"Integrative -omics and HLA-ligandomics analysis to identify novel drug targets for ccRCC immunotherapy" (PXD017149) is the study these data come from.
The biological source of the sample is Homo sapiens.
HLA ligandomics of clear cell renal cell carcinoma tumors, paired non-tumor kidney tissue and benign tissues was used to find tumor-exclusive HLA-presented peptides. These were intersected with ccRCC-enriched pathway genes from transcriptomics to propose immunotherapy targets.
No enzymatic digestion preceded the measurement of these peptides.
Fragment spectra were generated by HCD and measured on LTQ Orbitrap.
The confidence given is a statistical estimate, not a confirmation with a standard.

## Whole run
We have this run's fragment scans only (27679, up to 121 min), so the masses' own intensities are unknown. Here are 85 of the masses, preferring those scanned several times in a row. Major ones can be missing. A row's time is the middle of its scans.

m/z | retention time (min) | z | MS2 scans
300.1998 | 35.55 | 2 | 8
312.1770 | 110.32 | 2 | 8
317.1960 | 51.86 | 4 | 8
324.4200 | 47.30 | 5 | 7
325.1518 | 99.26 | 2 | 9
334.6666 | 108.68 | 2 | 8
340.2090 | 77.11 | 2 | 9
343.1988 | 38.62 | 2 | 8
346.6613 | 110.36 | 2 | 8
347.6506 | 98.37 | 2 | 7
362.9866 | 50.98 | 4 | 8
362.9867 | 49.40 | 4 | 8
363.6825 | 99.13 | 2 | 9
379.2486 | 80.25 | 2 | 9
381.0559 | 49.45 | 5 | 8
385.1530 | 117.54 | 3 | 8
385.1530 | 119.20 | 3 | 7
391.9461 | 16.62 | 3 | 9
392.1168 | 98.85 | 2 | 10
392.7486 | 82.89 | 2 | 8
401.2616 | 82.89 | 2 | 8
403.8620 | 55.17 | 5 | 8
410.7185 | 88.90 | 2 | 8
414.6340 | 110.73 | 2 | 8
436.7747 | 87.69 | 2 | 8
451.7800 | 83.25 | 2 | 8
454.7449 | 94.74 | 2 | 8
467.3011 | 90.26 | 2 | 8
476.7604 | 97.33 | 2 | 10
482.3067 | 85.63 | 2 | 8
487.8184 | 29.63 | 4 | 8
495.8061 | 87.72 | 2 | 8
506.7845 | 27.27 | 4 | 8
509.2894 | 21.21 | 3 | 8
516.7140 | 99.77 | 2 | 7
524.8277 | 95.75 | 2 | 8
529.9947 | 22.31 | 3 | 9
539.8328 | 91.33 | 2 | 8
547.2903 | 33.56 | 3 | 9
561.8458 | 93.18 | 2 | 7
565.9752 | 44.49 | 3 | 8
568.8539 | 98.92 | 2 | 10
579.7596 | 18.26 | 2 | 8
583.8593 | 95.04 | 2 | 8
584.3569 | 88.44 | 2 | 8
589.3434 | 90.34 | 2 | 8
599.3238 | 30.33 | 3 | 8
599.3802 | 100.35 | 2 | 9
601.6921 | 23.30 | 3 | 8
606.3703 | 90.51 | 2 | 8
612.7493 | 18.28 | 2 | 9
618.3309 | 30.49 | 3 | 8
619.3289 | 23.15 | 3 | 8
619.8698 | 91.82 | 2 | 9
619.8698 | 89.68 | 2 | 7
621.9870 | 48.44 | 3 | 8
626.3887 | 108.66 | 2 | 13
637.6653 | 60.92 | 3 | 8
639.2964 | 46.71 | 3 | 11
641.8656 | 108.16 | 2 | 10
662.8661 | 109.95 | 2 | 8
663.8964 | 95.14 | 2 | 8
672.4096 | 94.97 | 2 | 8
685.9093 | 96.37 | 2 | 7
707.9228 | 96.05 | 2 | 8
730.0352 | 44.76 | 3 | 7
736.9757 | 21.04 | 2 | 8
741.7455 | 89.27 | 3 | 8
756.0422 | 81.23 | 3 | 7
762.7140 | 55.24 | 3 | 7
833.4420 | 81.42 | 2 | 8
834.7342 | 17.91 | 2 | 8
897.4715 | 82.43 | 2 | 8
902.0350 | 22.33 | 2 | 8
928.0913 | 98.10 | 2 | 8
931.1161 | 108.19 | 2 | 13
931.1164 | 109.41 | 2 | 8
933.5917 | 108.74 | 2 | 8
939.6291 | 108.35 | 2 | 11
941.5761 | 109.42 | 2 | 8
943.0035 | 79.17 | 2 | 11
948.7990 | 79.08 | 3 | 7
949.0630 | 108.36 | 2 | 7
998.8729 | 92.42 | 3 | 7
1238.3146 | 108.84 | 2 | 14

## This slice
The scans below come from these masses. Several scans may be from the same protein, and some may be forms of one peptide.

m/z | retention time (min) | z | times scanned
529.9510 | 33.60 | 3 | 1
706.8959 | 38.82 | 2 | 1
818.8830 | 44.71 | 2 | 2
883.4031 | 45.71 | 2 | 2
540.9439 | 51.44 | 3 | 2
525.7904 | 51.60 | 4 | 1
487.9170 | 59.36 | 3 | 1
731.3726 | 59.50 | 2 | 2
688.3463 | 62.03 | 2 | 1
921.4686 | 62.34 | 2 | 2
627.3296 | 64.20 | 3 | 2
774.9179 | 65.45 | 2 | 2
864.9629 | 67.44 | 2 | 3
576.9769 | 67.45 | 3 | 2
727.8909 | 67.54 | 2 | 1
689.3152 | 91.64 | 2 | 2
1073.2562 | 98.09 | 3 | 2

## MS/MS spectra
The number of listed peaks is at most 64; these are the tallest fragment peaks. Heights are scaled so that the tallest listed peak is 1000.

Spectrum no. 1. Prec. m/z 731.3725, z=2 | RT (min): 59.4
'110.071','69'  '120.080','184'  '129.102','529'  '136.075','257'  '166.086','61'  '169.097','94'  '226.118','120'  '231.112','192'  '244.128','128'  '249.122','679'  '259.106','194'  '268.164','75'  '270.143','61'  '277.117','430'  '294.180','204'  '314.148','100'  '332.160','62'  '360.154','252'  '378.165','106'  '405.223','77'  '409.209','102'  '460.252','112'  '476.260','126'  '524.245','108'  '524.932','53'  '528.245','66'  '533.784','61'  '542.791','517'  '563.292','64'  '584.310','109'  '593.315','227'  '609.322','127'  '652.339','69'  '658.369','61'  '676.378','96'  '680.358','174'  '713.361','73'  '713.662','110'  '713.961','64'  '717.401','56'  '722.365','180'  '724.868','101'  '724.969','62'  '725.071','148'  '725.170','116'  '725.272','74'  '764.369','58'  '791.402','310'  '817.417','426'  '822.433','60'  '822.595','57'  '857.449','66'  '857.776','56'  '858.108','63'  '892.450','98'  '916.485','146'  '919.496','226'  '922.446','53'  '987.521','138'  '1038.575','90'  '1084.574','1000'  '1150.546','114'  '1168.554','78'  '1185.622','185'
Top candidate: EFTPAVHASLDKF (prob. 0.99)
Source protein: Hemoglobin subunit alpha (HBA1, P69905) (or a close relative)
Assigned peaks:
110.071  Imm-H
120.080  Imm-F
166.086  y1
169.097  PA internal
244.128  DK internal
249.122  a2
259.106  b2-H2O
268.164  PAV internal
270.143  TPA internal
277.117  b2
294.180  y2
360.154  b3-H2O
378.165  b3
405.223  PAVH internal
409.209  y3
476.260  PAVHA internal
528.245  b5-H2O
533.784  y10-H2O²⁺
542.791  y10²⁺
563.292  PAVHAS internal
584.310  y11-H2O²⁺
593.315  y11²⁺
609.322  y5
680.358  y6
722.365  prec-H2O²⁺
764.369  b7-H2O
817.417  y7
916.485  y8
922.446  b9-H2O
987.521  y9
1084.574  y10
1150.546  b11-H2O
1168.554  b11
1185.622  y11

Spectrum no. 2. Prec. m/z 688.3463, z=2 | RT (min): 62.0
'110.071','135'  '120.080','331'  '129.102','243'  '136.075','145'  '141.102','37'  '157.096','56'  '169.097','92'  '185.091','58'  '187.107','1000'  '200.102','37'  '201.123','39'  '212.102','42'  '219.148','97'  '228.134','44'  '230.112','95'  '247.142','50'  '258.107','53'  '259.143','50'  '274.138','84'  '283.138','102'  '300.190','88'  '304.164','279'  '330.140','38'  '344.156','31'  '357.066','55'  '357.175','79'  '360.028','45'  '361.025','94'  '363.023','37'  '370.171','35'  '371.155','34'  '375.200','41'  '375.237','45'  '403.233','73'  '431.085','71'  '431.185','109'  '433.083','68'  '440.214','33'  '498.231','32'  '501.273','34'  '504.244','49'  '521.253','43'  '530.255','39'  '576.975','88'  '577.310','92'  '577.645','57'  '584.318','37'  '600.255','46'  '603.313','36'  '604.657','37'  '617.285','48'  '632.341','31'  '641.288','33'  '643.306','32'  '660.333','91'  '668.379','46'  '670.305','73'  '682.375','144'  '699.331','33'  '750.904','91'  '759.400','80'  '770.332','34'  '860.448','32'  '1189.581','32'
Top candidate: GVFVQEVTQNSPA (prob. 0.99)
Source protein: Neuroblast differentiation-associated protein AHNAK (AHNAK, Q09666)
Assigned peaks:
120.080  Imm-F
129.102  a2
157.096  b2
169.097  y2-H2O
185.091  SP internal
187.107  y2
201.123  VT internal
212.102  TQ-H2O internal
219.148  VF-CO internal
228.134  VQ internal
230.112  TQ internal
247.142  VF internal
258.107  QE internal
274.138  y3
304.164  b3
330.140  QNS internal
344.156  TQN internal
357.175  VQE internal
370.171  y4-H2O
371.155  y4-NH3
375.200  FVQ internal
375.237  a4
403.233  b4
431.185  TQNS internal
498.231  y5-H2O
504.244  FVQE internal
600.255  y6-NH3
617.285  y6
632.341  a6
643.306  b6-NH3
660.333  b6
699.331  y7-NH3
759.400  b7
860.448  b8
1189.581  b11

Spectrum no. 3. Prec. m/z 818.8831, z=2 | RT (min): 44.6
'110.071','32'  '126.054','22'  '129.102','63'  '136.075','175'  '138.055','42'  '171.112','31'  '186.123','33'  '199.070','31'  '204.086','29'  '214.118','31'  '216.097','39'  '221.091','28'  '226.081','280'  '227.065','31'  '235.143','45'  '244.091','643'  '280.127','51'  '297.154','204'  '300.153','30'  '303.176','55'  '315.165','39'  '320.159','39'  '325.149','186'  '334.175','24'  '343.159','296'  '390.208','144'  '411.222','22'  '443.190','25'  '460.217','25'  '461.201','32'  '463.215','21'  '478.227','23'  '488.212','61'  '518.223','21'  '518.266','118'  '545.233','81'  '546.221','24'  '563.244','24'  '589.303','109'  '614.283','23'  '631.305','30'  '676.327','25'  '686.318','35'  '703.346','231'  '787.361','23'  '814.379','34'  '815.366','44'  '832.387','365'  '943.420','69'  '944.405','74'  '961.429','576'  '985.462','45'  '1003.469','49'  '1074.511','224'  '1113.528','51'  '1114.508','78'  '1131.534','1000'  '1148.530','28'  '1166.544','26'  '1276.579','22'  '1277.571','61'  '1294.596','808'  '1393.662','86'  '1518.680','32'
Top candidate: ENVYGLEENAQSRQ (prob. 0.99)
Source protein: GTPase IMAP family member 1 (GIMAP1, Q8WWP7)
Assigned peaks:
136.075  Imm-Y
171.112  GL internal
186.123  NV-CO internal
214.118  NV internal
216.097  a2
221.091  YG internal
226.081  b2-H2O
227.065  b2-NH3
244.091  b2
300.153  GLE internal
303.176  y2
315.165  a3
320.159  VYG internal
325.149  b3-H2O
334.175  YGL internal
343.159  b3
390.208  y3
443.190  ENAQ internal
463.215  YGLE internal
488.212  b4-H2O
518.266  y4
545.233  b5-H2O
546.221  b5-NH3
563.244  b5
589.303  y5
676.327  b6
686.318  y6-NH3
703.346  y6
787.361  b7-H2O
814.379  y7-H2O
815.366  y7-NH3
832.387  y7
943.420  y8-H2O
944.405  y8-NH3
961.429  y8
1074.511  y9
1113.528  y10-H2O
1114.508  y10-NH3
1131.534  y10
1276.579  y11-H2O
1277.571  y11-NH3
1294.596  y11
1393.662  y12

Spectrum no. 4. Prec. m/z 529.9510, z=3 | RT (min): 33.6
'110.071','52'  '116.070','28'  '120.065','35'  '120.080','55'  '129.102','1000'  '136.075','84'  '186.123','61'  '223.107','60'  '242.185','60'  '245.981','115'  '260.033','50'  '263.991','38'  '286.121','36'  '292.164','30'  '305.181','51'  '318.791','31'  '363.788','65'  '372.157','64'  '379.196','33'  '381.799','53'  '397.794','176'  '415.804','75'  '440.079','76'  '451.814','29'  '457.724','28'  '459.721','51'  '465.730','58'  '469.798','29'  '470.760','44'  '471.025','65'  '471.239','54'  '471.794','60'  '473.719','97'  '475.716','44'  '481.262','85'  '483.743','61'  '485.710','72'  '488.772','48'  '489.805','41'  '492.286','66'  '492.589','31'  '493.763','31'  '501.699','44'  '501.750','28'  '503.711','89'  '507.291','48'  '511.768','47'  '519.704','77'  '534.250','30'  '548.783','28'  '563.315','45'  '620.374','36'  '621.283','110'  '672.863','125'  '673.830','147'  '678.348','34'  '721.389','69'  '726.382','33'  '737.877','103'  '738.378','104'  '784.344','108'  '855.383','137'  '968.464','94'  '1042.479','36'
Top candidate: IKSYKIAYSNDGKT (prob. 0.99)
Source protein: EGF-like repeat and discoidin I-like domain-containing protein 3 (EDIL3, O43854)
Assigned peaks:
116.070  y2-NH3²⁺
120.065  y1
136.075  Imm-Y
242.185  b2
305.181  y3
379.196  KSY internal
507.291  KSYK internal
534.250  y5
548.783  y10²⁺
620.374  b5
621.283  y6
673.830  y12²⁺
726.382  b13-NH3²⁺
737.877  y13²⁺
738.378  y13²⁺ M+1
784.344  y7
855.383  y8
968.464  y9

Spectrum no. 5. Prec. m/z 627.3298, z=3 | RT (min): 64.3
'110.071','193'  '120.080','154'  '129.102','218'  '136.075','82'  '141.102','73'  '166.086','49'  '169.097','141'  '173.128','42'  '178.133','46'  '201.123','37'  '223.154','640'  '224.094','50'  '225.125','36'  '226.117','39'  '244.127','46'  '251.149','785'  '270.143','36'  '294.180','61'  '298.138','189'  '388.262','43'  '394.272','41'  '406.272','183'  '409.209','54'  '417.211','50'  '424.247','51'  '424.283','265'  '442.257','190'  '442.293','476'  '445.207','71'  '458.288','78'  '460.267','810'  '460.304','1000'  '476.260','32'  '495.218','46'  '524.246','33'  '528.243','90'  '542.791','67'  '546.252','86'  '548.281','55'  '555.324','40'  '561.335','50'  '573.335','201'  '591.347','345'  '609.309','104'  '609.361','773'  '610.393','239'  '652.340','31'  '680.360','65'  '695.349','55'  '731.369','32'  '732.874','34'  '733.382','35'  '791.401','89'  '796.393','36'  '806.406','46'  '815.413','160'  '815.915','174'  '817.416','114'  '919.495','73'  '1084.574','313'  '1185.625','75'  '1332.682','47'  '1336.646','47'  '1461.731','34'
Against scan 1, this peptide measures about 418.24 Da heavier. Recurring here: scan 1's y1, y2, y3, y6, y7, y10, y10²⁺ and y11. Moved by the same mass: scan 1's b2 to 695.349 (b6 here), b3 to 796.393 (b7 here).
Top candidate: HLPAEFTPAVHASLDKF (prob. 0.99)
Source protein: Hemoglobin subunit alpha (HBA1, P69905) (or a close relative)
Assigned peaks:
110.071  Imm-H
120.080  Imm-F
166.086  y1
223.154  a2
251.149  b2
270.143  TPA internal
294.180  y2
298.138  PAE internal
409.209  y3
417.211  FTPA internal
445.207  PAEF internal
476.260  PAVHA internal
542.791  y10²⁺
546.252  PAEFT internal
548.281  b5
680.360  y6
695.349  b6
731.369  y13²⁺
796.393  b7
806.406  y15-H2O²⁺
815.413  y15²⁺
815.915  y15²⁺ M+1
817.416  y7
1084.574  y10
1185.625  y11
1332.682  y12
1461.731  y13

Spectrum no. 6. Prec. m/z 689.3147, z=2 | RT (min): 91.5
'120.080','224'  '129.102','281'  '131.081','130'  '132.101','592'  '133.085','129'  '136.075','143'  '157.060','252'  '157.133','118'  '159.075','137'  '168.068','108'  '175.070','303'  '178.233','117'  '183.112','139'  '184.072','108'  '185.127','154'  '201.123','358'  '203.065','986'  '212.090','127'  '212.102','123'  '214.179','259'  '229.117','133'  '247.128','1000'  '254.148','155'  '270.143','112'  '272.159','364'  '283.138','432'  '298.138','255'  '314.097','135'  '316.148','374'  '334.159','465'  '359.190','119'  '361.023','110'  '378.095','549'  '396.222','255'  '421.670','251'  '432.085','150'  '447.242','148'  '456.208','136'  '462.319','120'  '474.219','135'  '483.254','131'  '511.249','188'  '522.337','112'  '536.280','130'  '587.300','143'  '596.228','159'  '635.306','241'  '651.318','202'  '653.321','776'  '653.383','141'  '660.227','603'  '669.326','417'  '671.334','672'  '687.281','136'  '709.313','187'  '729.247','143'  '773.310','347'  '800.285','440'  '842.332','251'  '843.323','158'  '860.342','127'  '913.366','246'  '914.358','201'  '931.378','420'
Top candidate: DDM[Oxidation]PNALSALSDL (prob. 0.99)
Source protein: Hemoglobin subunit alpha (HBA1, P69905) (or a close relative)
Assigned peaks:
131.081  SA-CO internal
132.101  y1
157.133  AL-CO internal
159.075  SA internal
183.112  LS-H2O internal
185.127  AL internal
201.123  LS internal
203.065  a2
212.102  PN internal
229.117  y2-H2O
247.128  y2
254.148  ALS-H2O internal
272.159  ALS internal
283.138  PNA internal
314.097  b3-CH4SO
316.148  y3-H2O
334.159  y3
359.190  SALS internal
378.095  b3
396.222  PNAL internal
447.242  y4
483.254  PNALS internal
587.300  y6-H2O
596.228  b6-CH4SO
660.227  b6
709.313  b7-CH4SO
773.310  b7
842.332  b8-H2O
843.323  b8-NH3
860.342  b8
913.366  b9-H2O
914.358  b9-NH3
931.378  b9

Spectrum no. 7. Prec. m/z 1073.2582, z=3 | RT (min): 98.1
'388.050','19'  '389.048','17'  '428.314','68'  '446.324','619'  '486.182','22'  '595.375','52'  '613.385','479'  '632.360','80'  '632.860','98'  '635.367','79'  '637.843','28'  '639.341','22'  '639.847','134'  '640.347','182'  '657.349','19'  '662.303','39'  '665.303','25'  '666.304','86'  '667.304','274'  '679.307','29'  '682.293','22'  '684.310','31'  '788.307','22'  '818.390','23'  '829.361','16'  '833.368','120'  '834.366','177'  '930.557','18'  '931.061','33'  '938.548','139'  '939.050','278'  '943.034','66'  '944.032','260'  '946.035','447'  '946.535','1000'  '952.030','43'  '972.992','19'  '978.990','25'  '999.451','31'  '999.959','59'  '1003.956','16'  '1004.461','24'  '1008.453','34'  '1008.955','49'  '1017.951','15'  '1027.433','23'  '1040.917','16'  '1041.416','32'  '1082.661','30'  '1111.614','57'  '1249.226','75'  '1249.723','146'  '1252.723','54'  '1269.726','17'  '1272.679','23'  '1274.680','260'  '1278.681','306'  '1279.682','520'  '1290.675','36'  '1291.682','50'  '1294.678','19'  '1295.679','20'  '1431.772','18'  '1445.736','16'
Top candidate: no reliable match

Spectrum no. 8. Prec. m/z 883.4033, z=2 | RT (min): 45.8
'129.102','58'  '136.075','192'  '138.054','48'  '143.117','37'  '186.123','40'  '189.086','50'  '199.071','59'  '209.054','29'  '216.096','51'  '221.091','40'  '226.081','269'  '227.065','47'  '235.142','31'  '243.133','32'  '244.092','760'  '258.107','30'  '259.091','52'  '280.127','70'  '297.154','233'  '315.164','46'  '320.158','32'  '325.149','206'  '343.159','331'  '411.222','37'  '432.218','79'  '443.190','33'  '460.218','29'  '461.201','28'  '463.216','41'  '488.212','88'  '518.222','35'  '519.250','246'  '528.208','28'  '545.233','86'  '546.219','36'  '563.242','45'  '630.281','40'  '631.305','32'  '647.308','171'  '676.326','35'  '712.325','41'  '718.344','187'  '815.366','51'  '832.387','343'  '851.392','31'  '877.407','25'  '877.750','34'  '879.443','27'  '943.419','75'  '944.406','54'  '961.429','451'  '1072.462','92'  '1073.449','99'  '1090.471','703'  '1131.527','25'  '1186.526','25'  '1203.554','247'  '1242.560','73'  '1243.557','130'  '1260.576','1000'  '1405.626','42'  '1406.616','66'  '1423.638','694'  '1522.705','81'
Against scan 3, the neutral mass is about 129.04 Da heavier. Recurring here: scan 3's b2, b3, b5 and b6. Shifted by that mass: scan 3's y2 to 432.218 (y3 here), y3 to 519.250 (y4 here), y4 to 647.308 (y5 here), y5 to 718.344 (y6 here), y6 to 832.387 (y7 here).
Top candidate: ENVYGLEENAQSRQE (prob. 0.99)
Source protein: GTPase IMAP family member 1 (GIMAP1, Q8WWP7)
Assigned peaks:
136.075  Imm-Y
216.096  a2
221.091  YG internal
226.081  b2-H2O
227.065  b2-NH3
243.133  LE internal
244.092  b2
258.107  y2-H2O
259.091  y2-NH3
315.164  a3
320.158  VYG internal
325.149  b3-H2O
343.159  b3
432.218  y3
443.190  ENAQ internal
463.216  YGLE internal
488.212  b4-H2O
519.250  y4
545.233  b5-H2O
546.219  b5-NH3
563.242  b5
630.281  y5-NH3
647.308  y5
676.326  b6
712.325  y12²⁺
718.344  y6
815.366  y7-NH3
832.387  y7
943.419  y8-H2O
944.406  y8-NH3
961.429  y8
1072.462  y9-H2O
1073.449  y9-NH3
1090.471  y9
1186.526  y10-NH3
1203.554  y10
1242.560  y11-H2O
1243.557  y11-NH3
1260.576  y11
1405.626  y12-H2O
1406.616  y12-NH3
1423.638  y12
1522.705  y13

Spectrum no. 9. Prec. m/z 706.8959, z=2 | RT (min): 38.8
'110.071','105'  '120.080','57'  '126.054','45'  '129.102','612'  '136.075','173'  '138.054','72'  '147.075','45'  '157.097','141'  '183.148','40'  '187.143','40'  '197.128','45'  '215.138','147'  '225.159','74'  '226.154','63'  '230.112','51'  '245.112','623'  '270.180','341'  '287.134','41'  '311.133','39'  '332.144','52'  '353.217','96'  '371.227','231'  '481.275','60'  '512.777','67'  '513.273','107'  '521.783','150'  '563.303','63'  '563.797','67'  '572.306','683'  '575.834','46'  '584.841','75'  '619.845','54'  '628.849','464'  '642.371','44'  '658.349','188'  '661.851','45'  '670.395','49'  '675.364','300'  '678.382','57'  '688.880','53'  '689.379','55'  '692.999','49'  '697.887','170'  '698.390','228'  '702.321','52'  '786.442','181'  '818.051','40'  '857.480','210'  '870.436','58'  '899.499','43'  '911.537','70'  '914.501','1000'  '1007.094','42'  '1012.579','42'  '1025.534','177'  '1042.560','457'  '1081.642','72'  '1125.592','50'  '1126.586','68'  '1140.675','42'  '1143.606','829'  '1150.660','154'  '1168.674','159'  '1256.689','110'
Top candidate: GVITQGAKRIGSPE (prob. 0.99)
Source protein: EGF-like repeat and discoidin I-like domain-containing protein 3 (EDIL3, O43854)
Assigned peaks:
129.102  a2
157.097  b2
187.143  IT-CO internal
197.128  IT-H2O internal
215.138  IT internal
230.112  TQ internal
245.112  y2
270.180  b3
287.134  TQG internal
332.144  y3
353.217  b4-H2O
371.227  b4
481.275  b5-H2O
512.777  y10-H2O²⁺
513.273  y10-NH3²⁺
521.783  y10²⁺
563.303  y11-H2O²⁺
563.797  y11-NH3²⁺
572.306  y11²⁺
575.834  b12-H2O²⁺
584.841  b12²⁺
619.845  y12-H2O²⁺
628.849  y12²⁺
658.349  y6
678.382  y13²⁺
697.887  prec-H2O²⁺
698.390  prec-H2O²⁺ M+1
786.442  y7
857.480  y8
911.537  b9
914.501  y9
1025.534  y10-NH3
1042.560  y10
1081.642  b11
1125.592  y11-H2O
1126.586  y11-NH3
1140.675  a12
1143.606  y11
1150.660  b12-H2O
1168.674  b12
1256.689  y12

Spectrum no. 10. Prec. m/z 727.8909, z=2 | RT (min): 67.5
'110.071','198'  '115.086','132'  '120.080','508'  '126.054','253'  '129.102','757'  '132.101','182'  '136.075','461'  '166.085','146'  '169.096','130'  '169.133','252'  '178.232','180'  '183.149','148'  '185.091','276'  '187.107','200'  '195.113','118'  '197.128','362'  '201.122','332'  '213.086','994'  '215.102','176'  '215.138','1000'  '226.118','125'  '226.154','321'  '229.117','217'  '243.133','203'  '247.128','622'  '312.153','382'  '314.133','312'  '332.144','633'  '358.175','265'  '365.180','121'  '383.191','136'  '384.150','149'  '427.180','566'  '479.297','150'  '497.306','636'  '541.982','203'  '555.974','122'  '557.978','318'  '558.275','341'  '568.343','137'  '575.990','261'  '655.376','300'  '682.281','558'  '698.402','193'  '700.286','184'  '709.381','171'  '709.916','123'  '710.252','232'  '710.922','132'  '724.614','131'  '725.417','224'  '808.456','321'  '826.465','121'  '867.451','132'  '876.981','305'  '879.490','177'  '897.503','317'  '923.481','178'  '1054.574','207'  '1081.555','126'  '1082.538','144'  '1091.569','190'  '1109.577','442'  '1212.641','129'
Top candidate: EISAPKVTAPDVDL (prob. 0.99)
Source protein: Neuroblast differentiation-associated protein AHNAK (AHNAK, Q09666)
Assigned peaks:
132.101  y1
215.138  a2
229.117  y2-H2O
243.133  b2
247.128  y2
312.153  b3-H2O
383.191  b4-H2O
427.180  PDVD internal
497.306  PKVTA internal
558.275  y5
725.417  b7
808.456  b8-H2O
826.465  b8
879.490  b9-H2O
897.503  b9
1054.574  y10
1091.569  b11-H2O
1109.577  b11
1212.641  y12

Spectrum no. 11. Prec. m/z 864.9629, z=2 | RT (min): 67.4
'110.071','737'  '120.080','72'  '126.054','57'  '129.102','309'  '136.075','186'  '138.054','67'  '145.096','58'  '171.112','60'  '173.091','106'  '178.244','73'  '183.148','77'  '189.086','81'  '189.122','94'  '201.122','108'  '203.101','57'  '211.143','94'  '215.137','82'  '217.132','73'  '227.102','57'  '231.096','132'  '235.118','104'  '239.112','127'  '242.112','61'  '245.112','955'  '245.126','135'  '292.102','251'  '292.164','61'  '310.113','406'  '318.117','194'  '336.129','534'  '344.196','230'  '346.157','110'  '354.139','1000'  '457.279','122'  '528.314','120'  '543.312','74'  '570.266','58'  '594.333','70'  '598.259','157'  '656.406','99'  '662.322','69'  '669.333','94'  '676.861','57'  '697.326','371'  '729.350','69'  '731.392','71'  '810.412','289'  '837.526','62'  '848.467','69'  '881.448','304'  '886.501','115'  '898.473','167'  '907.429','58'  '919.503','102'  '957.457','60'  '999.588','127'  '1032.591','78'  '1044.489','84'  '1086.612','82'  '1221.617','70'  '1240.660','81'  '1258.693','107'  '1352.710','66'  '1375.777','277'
Top candidate: DTHPFVIAKTELSTAV (prob. 0.90)
Source protein: Versican core protein (VCAN, P13611)
Assigned peaks:
110.071  Imm-H
120.080  Imm-F
145.096  TA-CO internal
171.112  y2-H2O
173.091  TA internal
189.086  a2
189.122  y2
201.122  LS internal
203.101  TE-CO internal
217.132  PF-CO internal
231.096  TE internal
235.118  HP internal
239.112  TH internal
245.126  PF internal
336.129  b3-H2O
344.196  PFV internal
354.139  b3
457.279  PFVI internal
528.314  PFVIA internal
570.266  a5
598.259  b5
656.406  PFVIAK internal
669.333  a6
676.861  b12²⁺
697.326  b6
810.412  b7
848.467  y8
881.448  b8
919.503  y9
1032.591  y10
1221.617  b11-H2O
1352.710  b12
1375.777  y13

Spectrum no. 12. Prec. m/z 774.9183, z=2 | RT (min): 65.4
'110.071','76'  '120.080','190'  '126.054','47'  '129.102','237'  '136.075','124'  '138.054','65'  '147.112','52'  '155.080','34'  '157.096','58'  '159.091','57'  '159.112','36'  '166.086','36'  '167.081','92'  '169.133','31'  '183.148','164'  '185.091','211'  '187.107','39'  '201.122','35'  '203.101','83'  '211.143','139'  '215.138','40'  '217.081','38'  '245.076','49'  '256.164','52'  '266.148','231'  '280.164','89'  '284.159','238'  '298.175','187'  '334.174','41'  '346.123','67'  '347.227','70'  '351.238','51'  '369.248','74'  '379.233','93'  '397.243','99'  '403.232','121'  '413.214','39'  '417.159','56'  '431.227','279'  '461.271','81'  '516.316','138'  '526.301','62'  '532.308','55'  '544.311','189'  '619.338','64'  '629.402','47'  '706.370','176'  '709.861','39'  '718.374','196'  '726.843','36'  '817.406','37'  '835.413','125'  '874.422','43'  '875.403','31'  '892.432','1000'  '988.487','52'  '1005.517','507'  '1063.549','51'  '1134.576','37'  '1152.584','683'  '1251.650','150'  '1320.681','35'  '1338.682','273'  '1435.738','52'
Top candidate: IPSVFIGESSANSLK (prob. 0.99)
Source protein: E3 ubiquitin-protein ligase RNF13 (RNF13, O43567)
Assigned peaks:
120.080  Imm-F
129.102  y1-H2O
147.112  y1
157.096  PS-CO internal
159.112  SV-CO internal
167.081  PS-H2O internal
183.148  a2
185.091  PS internal
187.107  SV internal
201.122  SL internal
211.143  b2
217.081  ES internal
266.148  PSV-H2O internal
280.164  b3-H2O
284.159  PSV internal
298.175  b3
334.174  SVF internal
347.227  y3
369.248  a4
379.233  b4-H2O
397.243  b4
431.227  PSVF internal
461.271  y4
516.316  a5
526.301  b5-H2O
532.308  y5
544.311  b5
619.338  y6
706.370  y7
709.861  y14-NH3²⁺
718.374  y14²⁺
817.406  y8-H2O
835.413  y8
874.422  y9-H2O
875.403  y9-NH3
892.432  y9
988.487  y10-NH3
1005.517  y10
1134.576  y11-H2O
1152.584  y11
1251.650  y12
1320.681  y13-H2O
1338.682  y13
1435.738  y14

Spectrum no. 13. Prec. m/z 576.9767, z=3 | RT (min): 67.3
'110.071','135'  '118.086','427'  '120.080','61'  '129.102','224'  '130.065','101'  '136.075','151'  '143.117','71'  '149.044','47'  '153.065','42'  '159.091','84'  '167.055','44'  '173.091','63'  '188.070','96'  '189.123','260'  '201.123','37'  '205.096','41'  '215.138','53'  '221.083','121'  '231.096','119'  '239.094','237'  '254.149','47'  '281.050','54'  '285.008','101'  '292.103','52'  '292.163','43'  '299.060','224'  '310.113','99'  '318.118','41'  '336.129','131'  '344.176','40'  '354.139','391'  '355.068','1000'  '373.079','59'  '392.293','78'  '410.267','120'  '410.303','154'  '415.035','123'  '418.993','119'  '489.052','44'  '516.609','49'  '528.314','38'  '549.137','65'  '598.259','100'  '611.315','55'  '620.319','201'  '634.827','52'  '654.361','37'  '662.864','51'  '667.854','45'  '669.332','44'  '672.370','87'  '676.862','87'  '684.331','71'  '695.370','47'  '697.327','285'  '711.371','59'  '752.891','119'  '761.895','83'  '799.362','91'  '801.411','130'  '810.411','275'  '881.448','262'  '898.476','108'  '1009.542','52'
Same neutral mass as scan 11, in a different charge state and at about the same time. Recurring here: that scan's b3, b5, b6, b7, b8, b12²⁺ and y2.
Top candidate: DTHPFVIAKTELSTAV (prob. 0.99)
Source protein: Versican core protein (VCAN, P13611)
Assigned peaks:
110.071  Imm-H
118.086  y1
120.080  Imm-F
189.123  y2
336.129  b3-H2O
354.139  b3
528.314  PFVIA internal
598.259  b5
611.315  b11-H2O²⁺
620.319  b11²⁺
667.854  b12-H2O²⁺
669.332  a6
676.862  b12²⁺
697.327  b6
711.371  b13-H2O²⁺
761.895  b14-H2O²⁺
810.411  b7
881.448  b8
1009.542  b9

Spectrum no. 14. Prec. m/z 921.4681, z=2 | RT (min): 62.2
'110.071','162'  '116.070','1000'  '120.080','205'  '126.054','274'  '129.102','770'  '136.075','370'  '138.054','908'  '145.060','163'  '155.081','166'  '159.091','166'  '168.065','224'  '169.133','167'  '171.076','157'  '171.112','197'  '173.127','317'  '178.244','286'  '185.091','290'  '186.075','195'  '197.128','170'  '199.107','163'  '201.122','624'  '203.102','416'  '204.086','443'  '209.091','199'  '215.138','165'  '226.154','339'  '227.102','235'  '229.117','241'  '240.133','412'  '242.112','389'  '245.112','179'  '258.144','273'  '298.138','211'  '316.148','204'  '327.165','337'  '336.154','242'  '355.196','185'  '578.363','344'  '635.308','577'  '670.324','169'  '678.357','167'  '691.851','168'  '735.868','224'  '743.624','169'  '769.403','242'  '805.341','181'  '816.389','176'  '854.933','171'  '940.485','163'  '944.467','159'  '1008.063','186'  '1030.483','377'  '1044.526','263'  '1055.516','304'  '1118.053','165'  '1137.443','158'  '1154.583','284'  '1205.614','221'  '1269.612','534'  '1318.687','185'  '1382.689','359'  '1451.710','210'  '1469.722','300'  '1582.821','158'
Top candidate: [Gln->pyro-Glu]-QKPKISM[Oxidation]QDVDLSLGSP (prob. 0.99)
Source protein: Neuroblast differentiation-associated protein AHNAK (AHNAK, Q09666)
Assigned peaks:
116.070  y1
185.091  y2-H2O
203.102  y2
240.133  b2
242.112  y3-H2O
258.144  SLG internal
298.138  DLS-H2O internal
316.148  DLS internal
355.196  y4-H2O
578.363  b5
635.308  b11²⁺
691.851  b12²⁺
769.403  y8-H2O
854.933  b16-H2O²⁺
940.485  b8
1055.516  b9
1154.583  b10
1205.614  b11-CH4SO
1269.612  b11
1318.687  b12-CH4SO
1382.689  b12
1451.710  b13-H2O
1469.722  b13
1582.821  b14

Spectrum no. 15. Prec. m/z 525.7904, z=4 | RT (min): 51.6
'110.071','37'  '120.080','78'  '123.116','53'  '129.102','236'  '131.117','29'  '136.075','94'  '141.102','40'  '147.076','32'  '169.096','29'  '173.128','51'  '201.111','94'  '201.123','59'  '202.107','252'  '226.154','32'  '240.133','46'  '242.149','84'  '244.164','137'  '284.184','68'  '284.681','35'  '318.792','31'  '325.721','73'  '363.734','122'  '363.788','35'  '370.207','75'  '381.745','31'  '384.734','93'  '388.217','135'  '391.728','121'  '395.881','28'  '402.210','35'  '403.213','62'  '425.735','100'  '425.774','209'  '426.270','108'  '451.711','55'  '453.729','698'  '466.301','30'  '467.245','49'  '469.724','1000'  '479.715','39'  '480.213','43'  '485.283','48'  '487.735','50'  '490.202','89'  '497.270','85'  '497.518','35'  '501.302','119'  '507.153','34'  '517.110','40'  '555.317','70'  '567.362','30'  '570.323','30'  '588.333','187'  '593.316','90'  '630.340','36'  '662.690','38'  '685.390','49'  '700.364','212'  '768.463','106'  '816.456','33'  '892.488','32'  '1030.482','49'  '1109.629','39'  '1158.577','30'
Top candidate: IQKPKISM[Oxidation]QDVDLSLGSPK (prob. 0.99)
Source protein: Neuroblast differentiation-associated protein AHNAK (AHNAK, Q09666)
Assigned peaks:
129.102  y1-H2O
226.154  y2-H2O
242.149  b2
244.164  y2
370.207  y4-H2O
388.217  y4
395.881  b10³⁺
467.245  b12³⁺
497.518  y18⁴⁺
501.302  y5
570.323  y6-H2O
588.333  y6
593.316  b10²⁺
700.364  b12²⁺

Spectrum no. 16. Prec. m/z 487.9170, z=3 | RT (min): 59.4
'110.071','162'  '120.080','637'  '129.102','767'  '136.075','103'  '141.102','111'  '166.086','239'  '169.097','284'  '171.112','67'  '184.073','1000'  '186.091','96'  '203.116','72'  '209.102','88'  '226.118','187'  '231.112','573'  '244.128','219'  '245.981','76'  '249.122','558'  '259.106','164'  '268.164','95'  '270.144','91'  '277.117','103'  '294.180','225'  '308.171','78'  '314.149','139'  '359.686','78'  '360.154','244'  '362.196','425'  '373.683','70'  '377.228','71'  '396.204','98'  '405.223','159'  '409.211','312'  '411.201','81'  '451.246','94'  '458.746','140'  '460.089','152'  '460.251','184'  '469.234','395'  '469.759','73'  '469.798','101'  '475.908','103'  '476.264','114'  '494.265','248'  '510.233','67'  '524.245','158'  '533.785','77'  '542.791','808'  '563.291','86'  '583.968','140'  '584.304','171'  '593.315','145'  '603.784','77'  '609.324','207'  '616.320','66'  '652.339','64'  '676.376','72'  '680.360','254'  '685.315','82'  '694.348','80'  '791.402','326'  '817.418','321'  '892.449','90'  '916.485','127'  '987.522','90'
Same neutral mass as scan 1, in a different charge state and at about the same time. Shared peaks include that scan's y3, y5, y6, y7, y8, y9, y10²⁺ and y11²⁺.
Top candidate: EFTPAVHASLDKF (prob. 0.99)
Source protein: Hemoglobin subunit alpha (HBA1, P69905) (or a close relative)
Assigned peaks:
110.071  Imm-H
120.080  Imm-F
141.102  PA-CO internal
166.086  y1
169.097  PA internal
171.112  AV internal
209.102  HA internal
244.128  DK internal
249.122  a2
259.106  b2-H2O
268.164  PAV internal
270.144  TPA internal
277.117  b2
294.180  y2
308.171  AVH internal
360.154  b3-H2O
362.196  y10³⁺
405.223  PAVH internal
409.211  y3
458.746  y8²⁺
476.264  PAVHA internal
494.265  y9²⁺
533.785  y10-H2O²⁺
542.791  y10²⁺
563.291  PAVHAS internal
584.304  y11-H2O²⁺
593.315  y11²⁺
609.324  y5
680.360  y6
817.418  y7
916.485  y8
987.522  y9

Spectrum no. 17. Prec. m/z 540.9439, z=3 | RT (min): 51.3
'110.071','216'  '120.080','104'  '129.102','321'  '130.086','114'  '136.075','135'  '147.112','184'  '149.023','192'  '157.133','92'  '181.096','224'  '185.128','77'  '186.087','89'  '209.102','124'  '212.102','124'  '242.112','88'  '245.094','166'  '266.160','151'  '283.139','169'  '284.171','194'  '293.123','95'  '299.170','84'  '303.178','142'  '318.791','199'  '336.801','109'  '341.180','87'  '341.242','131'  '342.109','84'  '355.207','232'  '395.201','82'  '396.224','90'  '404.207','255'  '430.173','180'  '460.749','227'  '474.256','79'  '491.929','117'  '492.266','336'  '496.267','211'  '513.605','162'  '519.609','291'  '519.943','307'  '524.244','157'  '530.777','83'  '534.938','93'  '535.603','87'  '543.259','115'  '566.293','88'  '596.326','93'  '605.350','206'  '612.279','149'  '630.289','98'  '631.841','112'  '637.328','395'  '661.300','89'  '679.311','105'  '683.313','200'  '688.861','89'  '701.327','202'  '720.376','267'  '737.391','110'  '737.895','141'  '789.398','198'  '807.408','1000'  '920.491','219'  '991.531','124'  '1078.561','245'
Top candidate: M[Oxidation]PNALSALSDLHAHK (prob. 0.99)
Source protein: Hemoglobin subunit alpha (HBA1, P69905) (or a close relative)
Assigned peaks:
110.071  Imm-H
129.102  y1-H2O
130.086  y1-NH3
147.112  y1
157.133  AL-CO internal
181.096  b2-CH4SO
185.128  AL internal
186.087  NA internal
209.102  HA internal
212.102  PN internal
245.094  b2
266.160  y2-H2O
283.139  PNA internal
284.171  y2
299.170  NAL internal
303.178  y5²⁺
342.109  b3-NH3
355.207  y3
395.201  y7-H2O²⁺
396.224  PNAL internal
404.207  y7²⁺
430.173  b4
460.749  y8²⁺
474.256  y4-H2O
491.929  y14³⁺
492.266  y4
496.267  y9²⁺
519.609  prec-CH4SO³⁺
519.943  prec-CH4SO³⁺ M+1
530.777  y10-H2O²⁺
534.938  prec-H2O³⁺
543.259  b5
566.293  b6-CH4SO
596.326  y11²⁺
605.350  y5
612.279  b6-H2O
630.289  b6
631.841  y12²⁺
637.328  b7-CH4SO
683.313  b7-H2O
688.861  y13²⁺
701.327  b7
720.376  y6
737.391  y14²⁺
737.895  y14²⁺ M+1
789.398  y7-H2O
807.408  y7
920.491  y8
991.531  y9
1078.561  y10

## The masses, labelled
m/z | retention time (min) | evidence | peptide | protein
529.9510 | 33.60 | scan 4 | IKSYKIAYSNDGKT | EDIL3
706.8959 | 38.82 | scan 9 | GVITQGAKRIGSPE | EDIL3
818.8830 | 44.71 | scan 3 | ENVYGLEENAQSRQ | GIMAP1
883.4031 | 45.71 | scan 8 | ENVYGLEENAQSRQE | GIMAP1
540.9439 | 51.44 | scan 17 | M[Oxidation]PNALSALSDLHAHK | HBA1 (or a close relative)
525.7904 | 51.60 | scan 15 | IQKPKISM[Oxidation]QDVDLSLGSPK | AHNAK
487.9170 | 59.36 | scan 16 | EFTPAVHASLDKF | HBA1 (or a close relative)
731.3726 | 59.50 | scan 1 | EFTPAVHASLDKF | HBA1 (or a close relative)
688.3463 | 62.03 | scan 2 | GVFVQEVTQNSPA | AHNAK
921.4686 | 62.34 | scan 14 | [Gln->pyro-Glu]-QKPKISM[Oxidation]QDVDLSLGSP | AHNAK
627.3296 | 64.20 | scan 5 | HLPAEFTPAVHASLDKF | HBA1 (or a close relative)
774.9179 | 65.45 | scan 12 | IPSVFIGESSANSLK | RNF13
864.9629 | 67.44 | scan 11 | DTHPFVIAKTELSTAV | VCAN
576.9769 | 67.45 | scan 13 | DTHPFVIAKTELSTAV | VCAN
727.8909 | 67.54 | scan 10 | EISAPKVTAPDVDL | AHNAK
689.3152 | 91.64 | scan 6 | DDM[Oxidation]PNALSALSDL | HBA1 (or a close relative)
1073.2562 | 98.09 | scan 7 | unassigned | -

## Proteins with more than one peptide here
- Scans 1, 5, 6, 16 and 17: 4 peptides of Hemoglobin subunit alpha (HBA1, P69905). These scans cover residues 75-91 and 113-129 of its 142 residues.
- Scans 2, 10, 14 and 15: 4 peptides of Neuroblast differentiation-associated protein AHNAK (AHNAK, Q09666). These scans cover residues 31-43, 495-513 and 4910-4923 of its 5890 residues.
- Scans 3 and 8: 2 peptides of GTPase IMAP family member 1 (GIMAP1, Q8WWP7). These scans cover residues 11-25 of its 306 residues.
- Scans 4 and 9: 2 peptides of EGF-like repeat and discoidin I-like domain-containing protein 3 (EDIL3, O43854). These scans cover residues 228-241 and 243-256 of its 480 residues.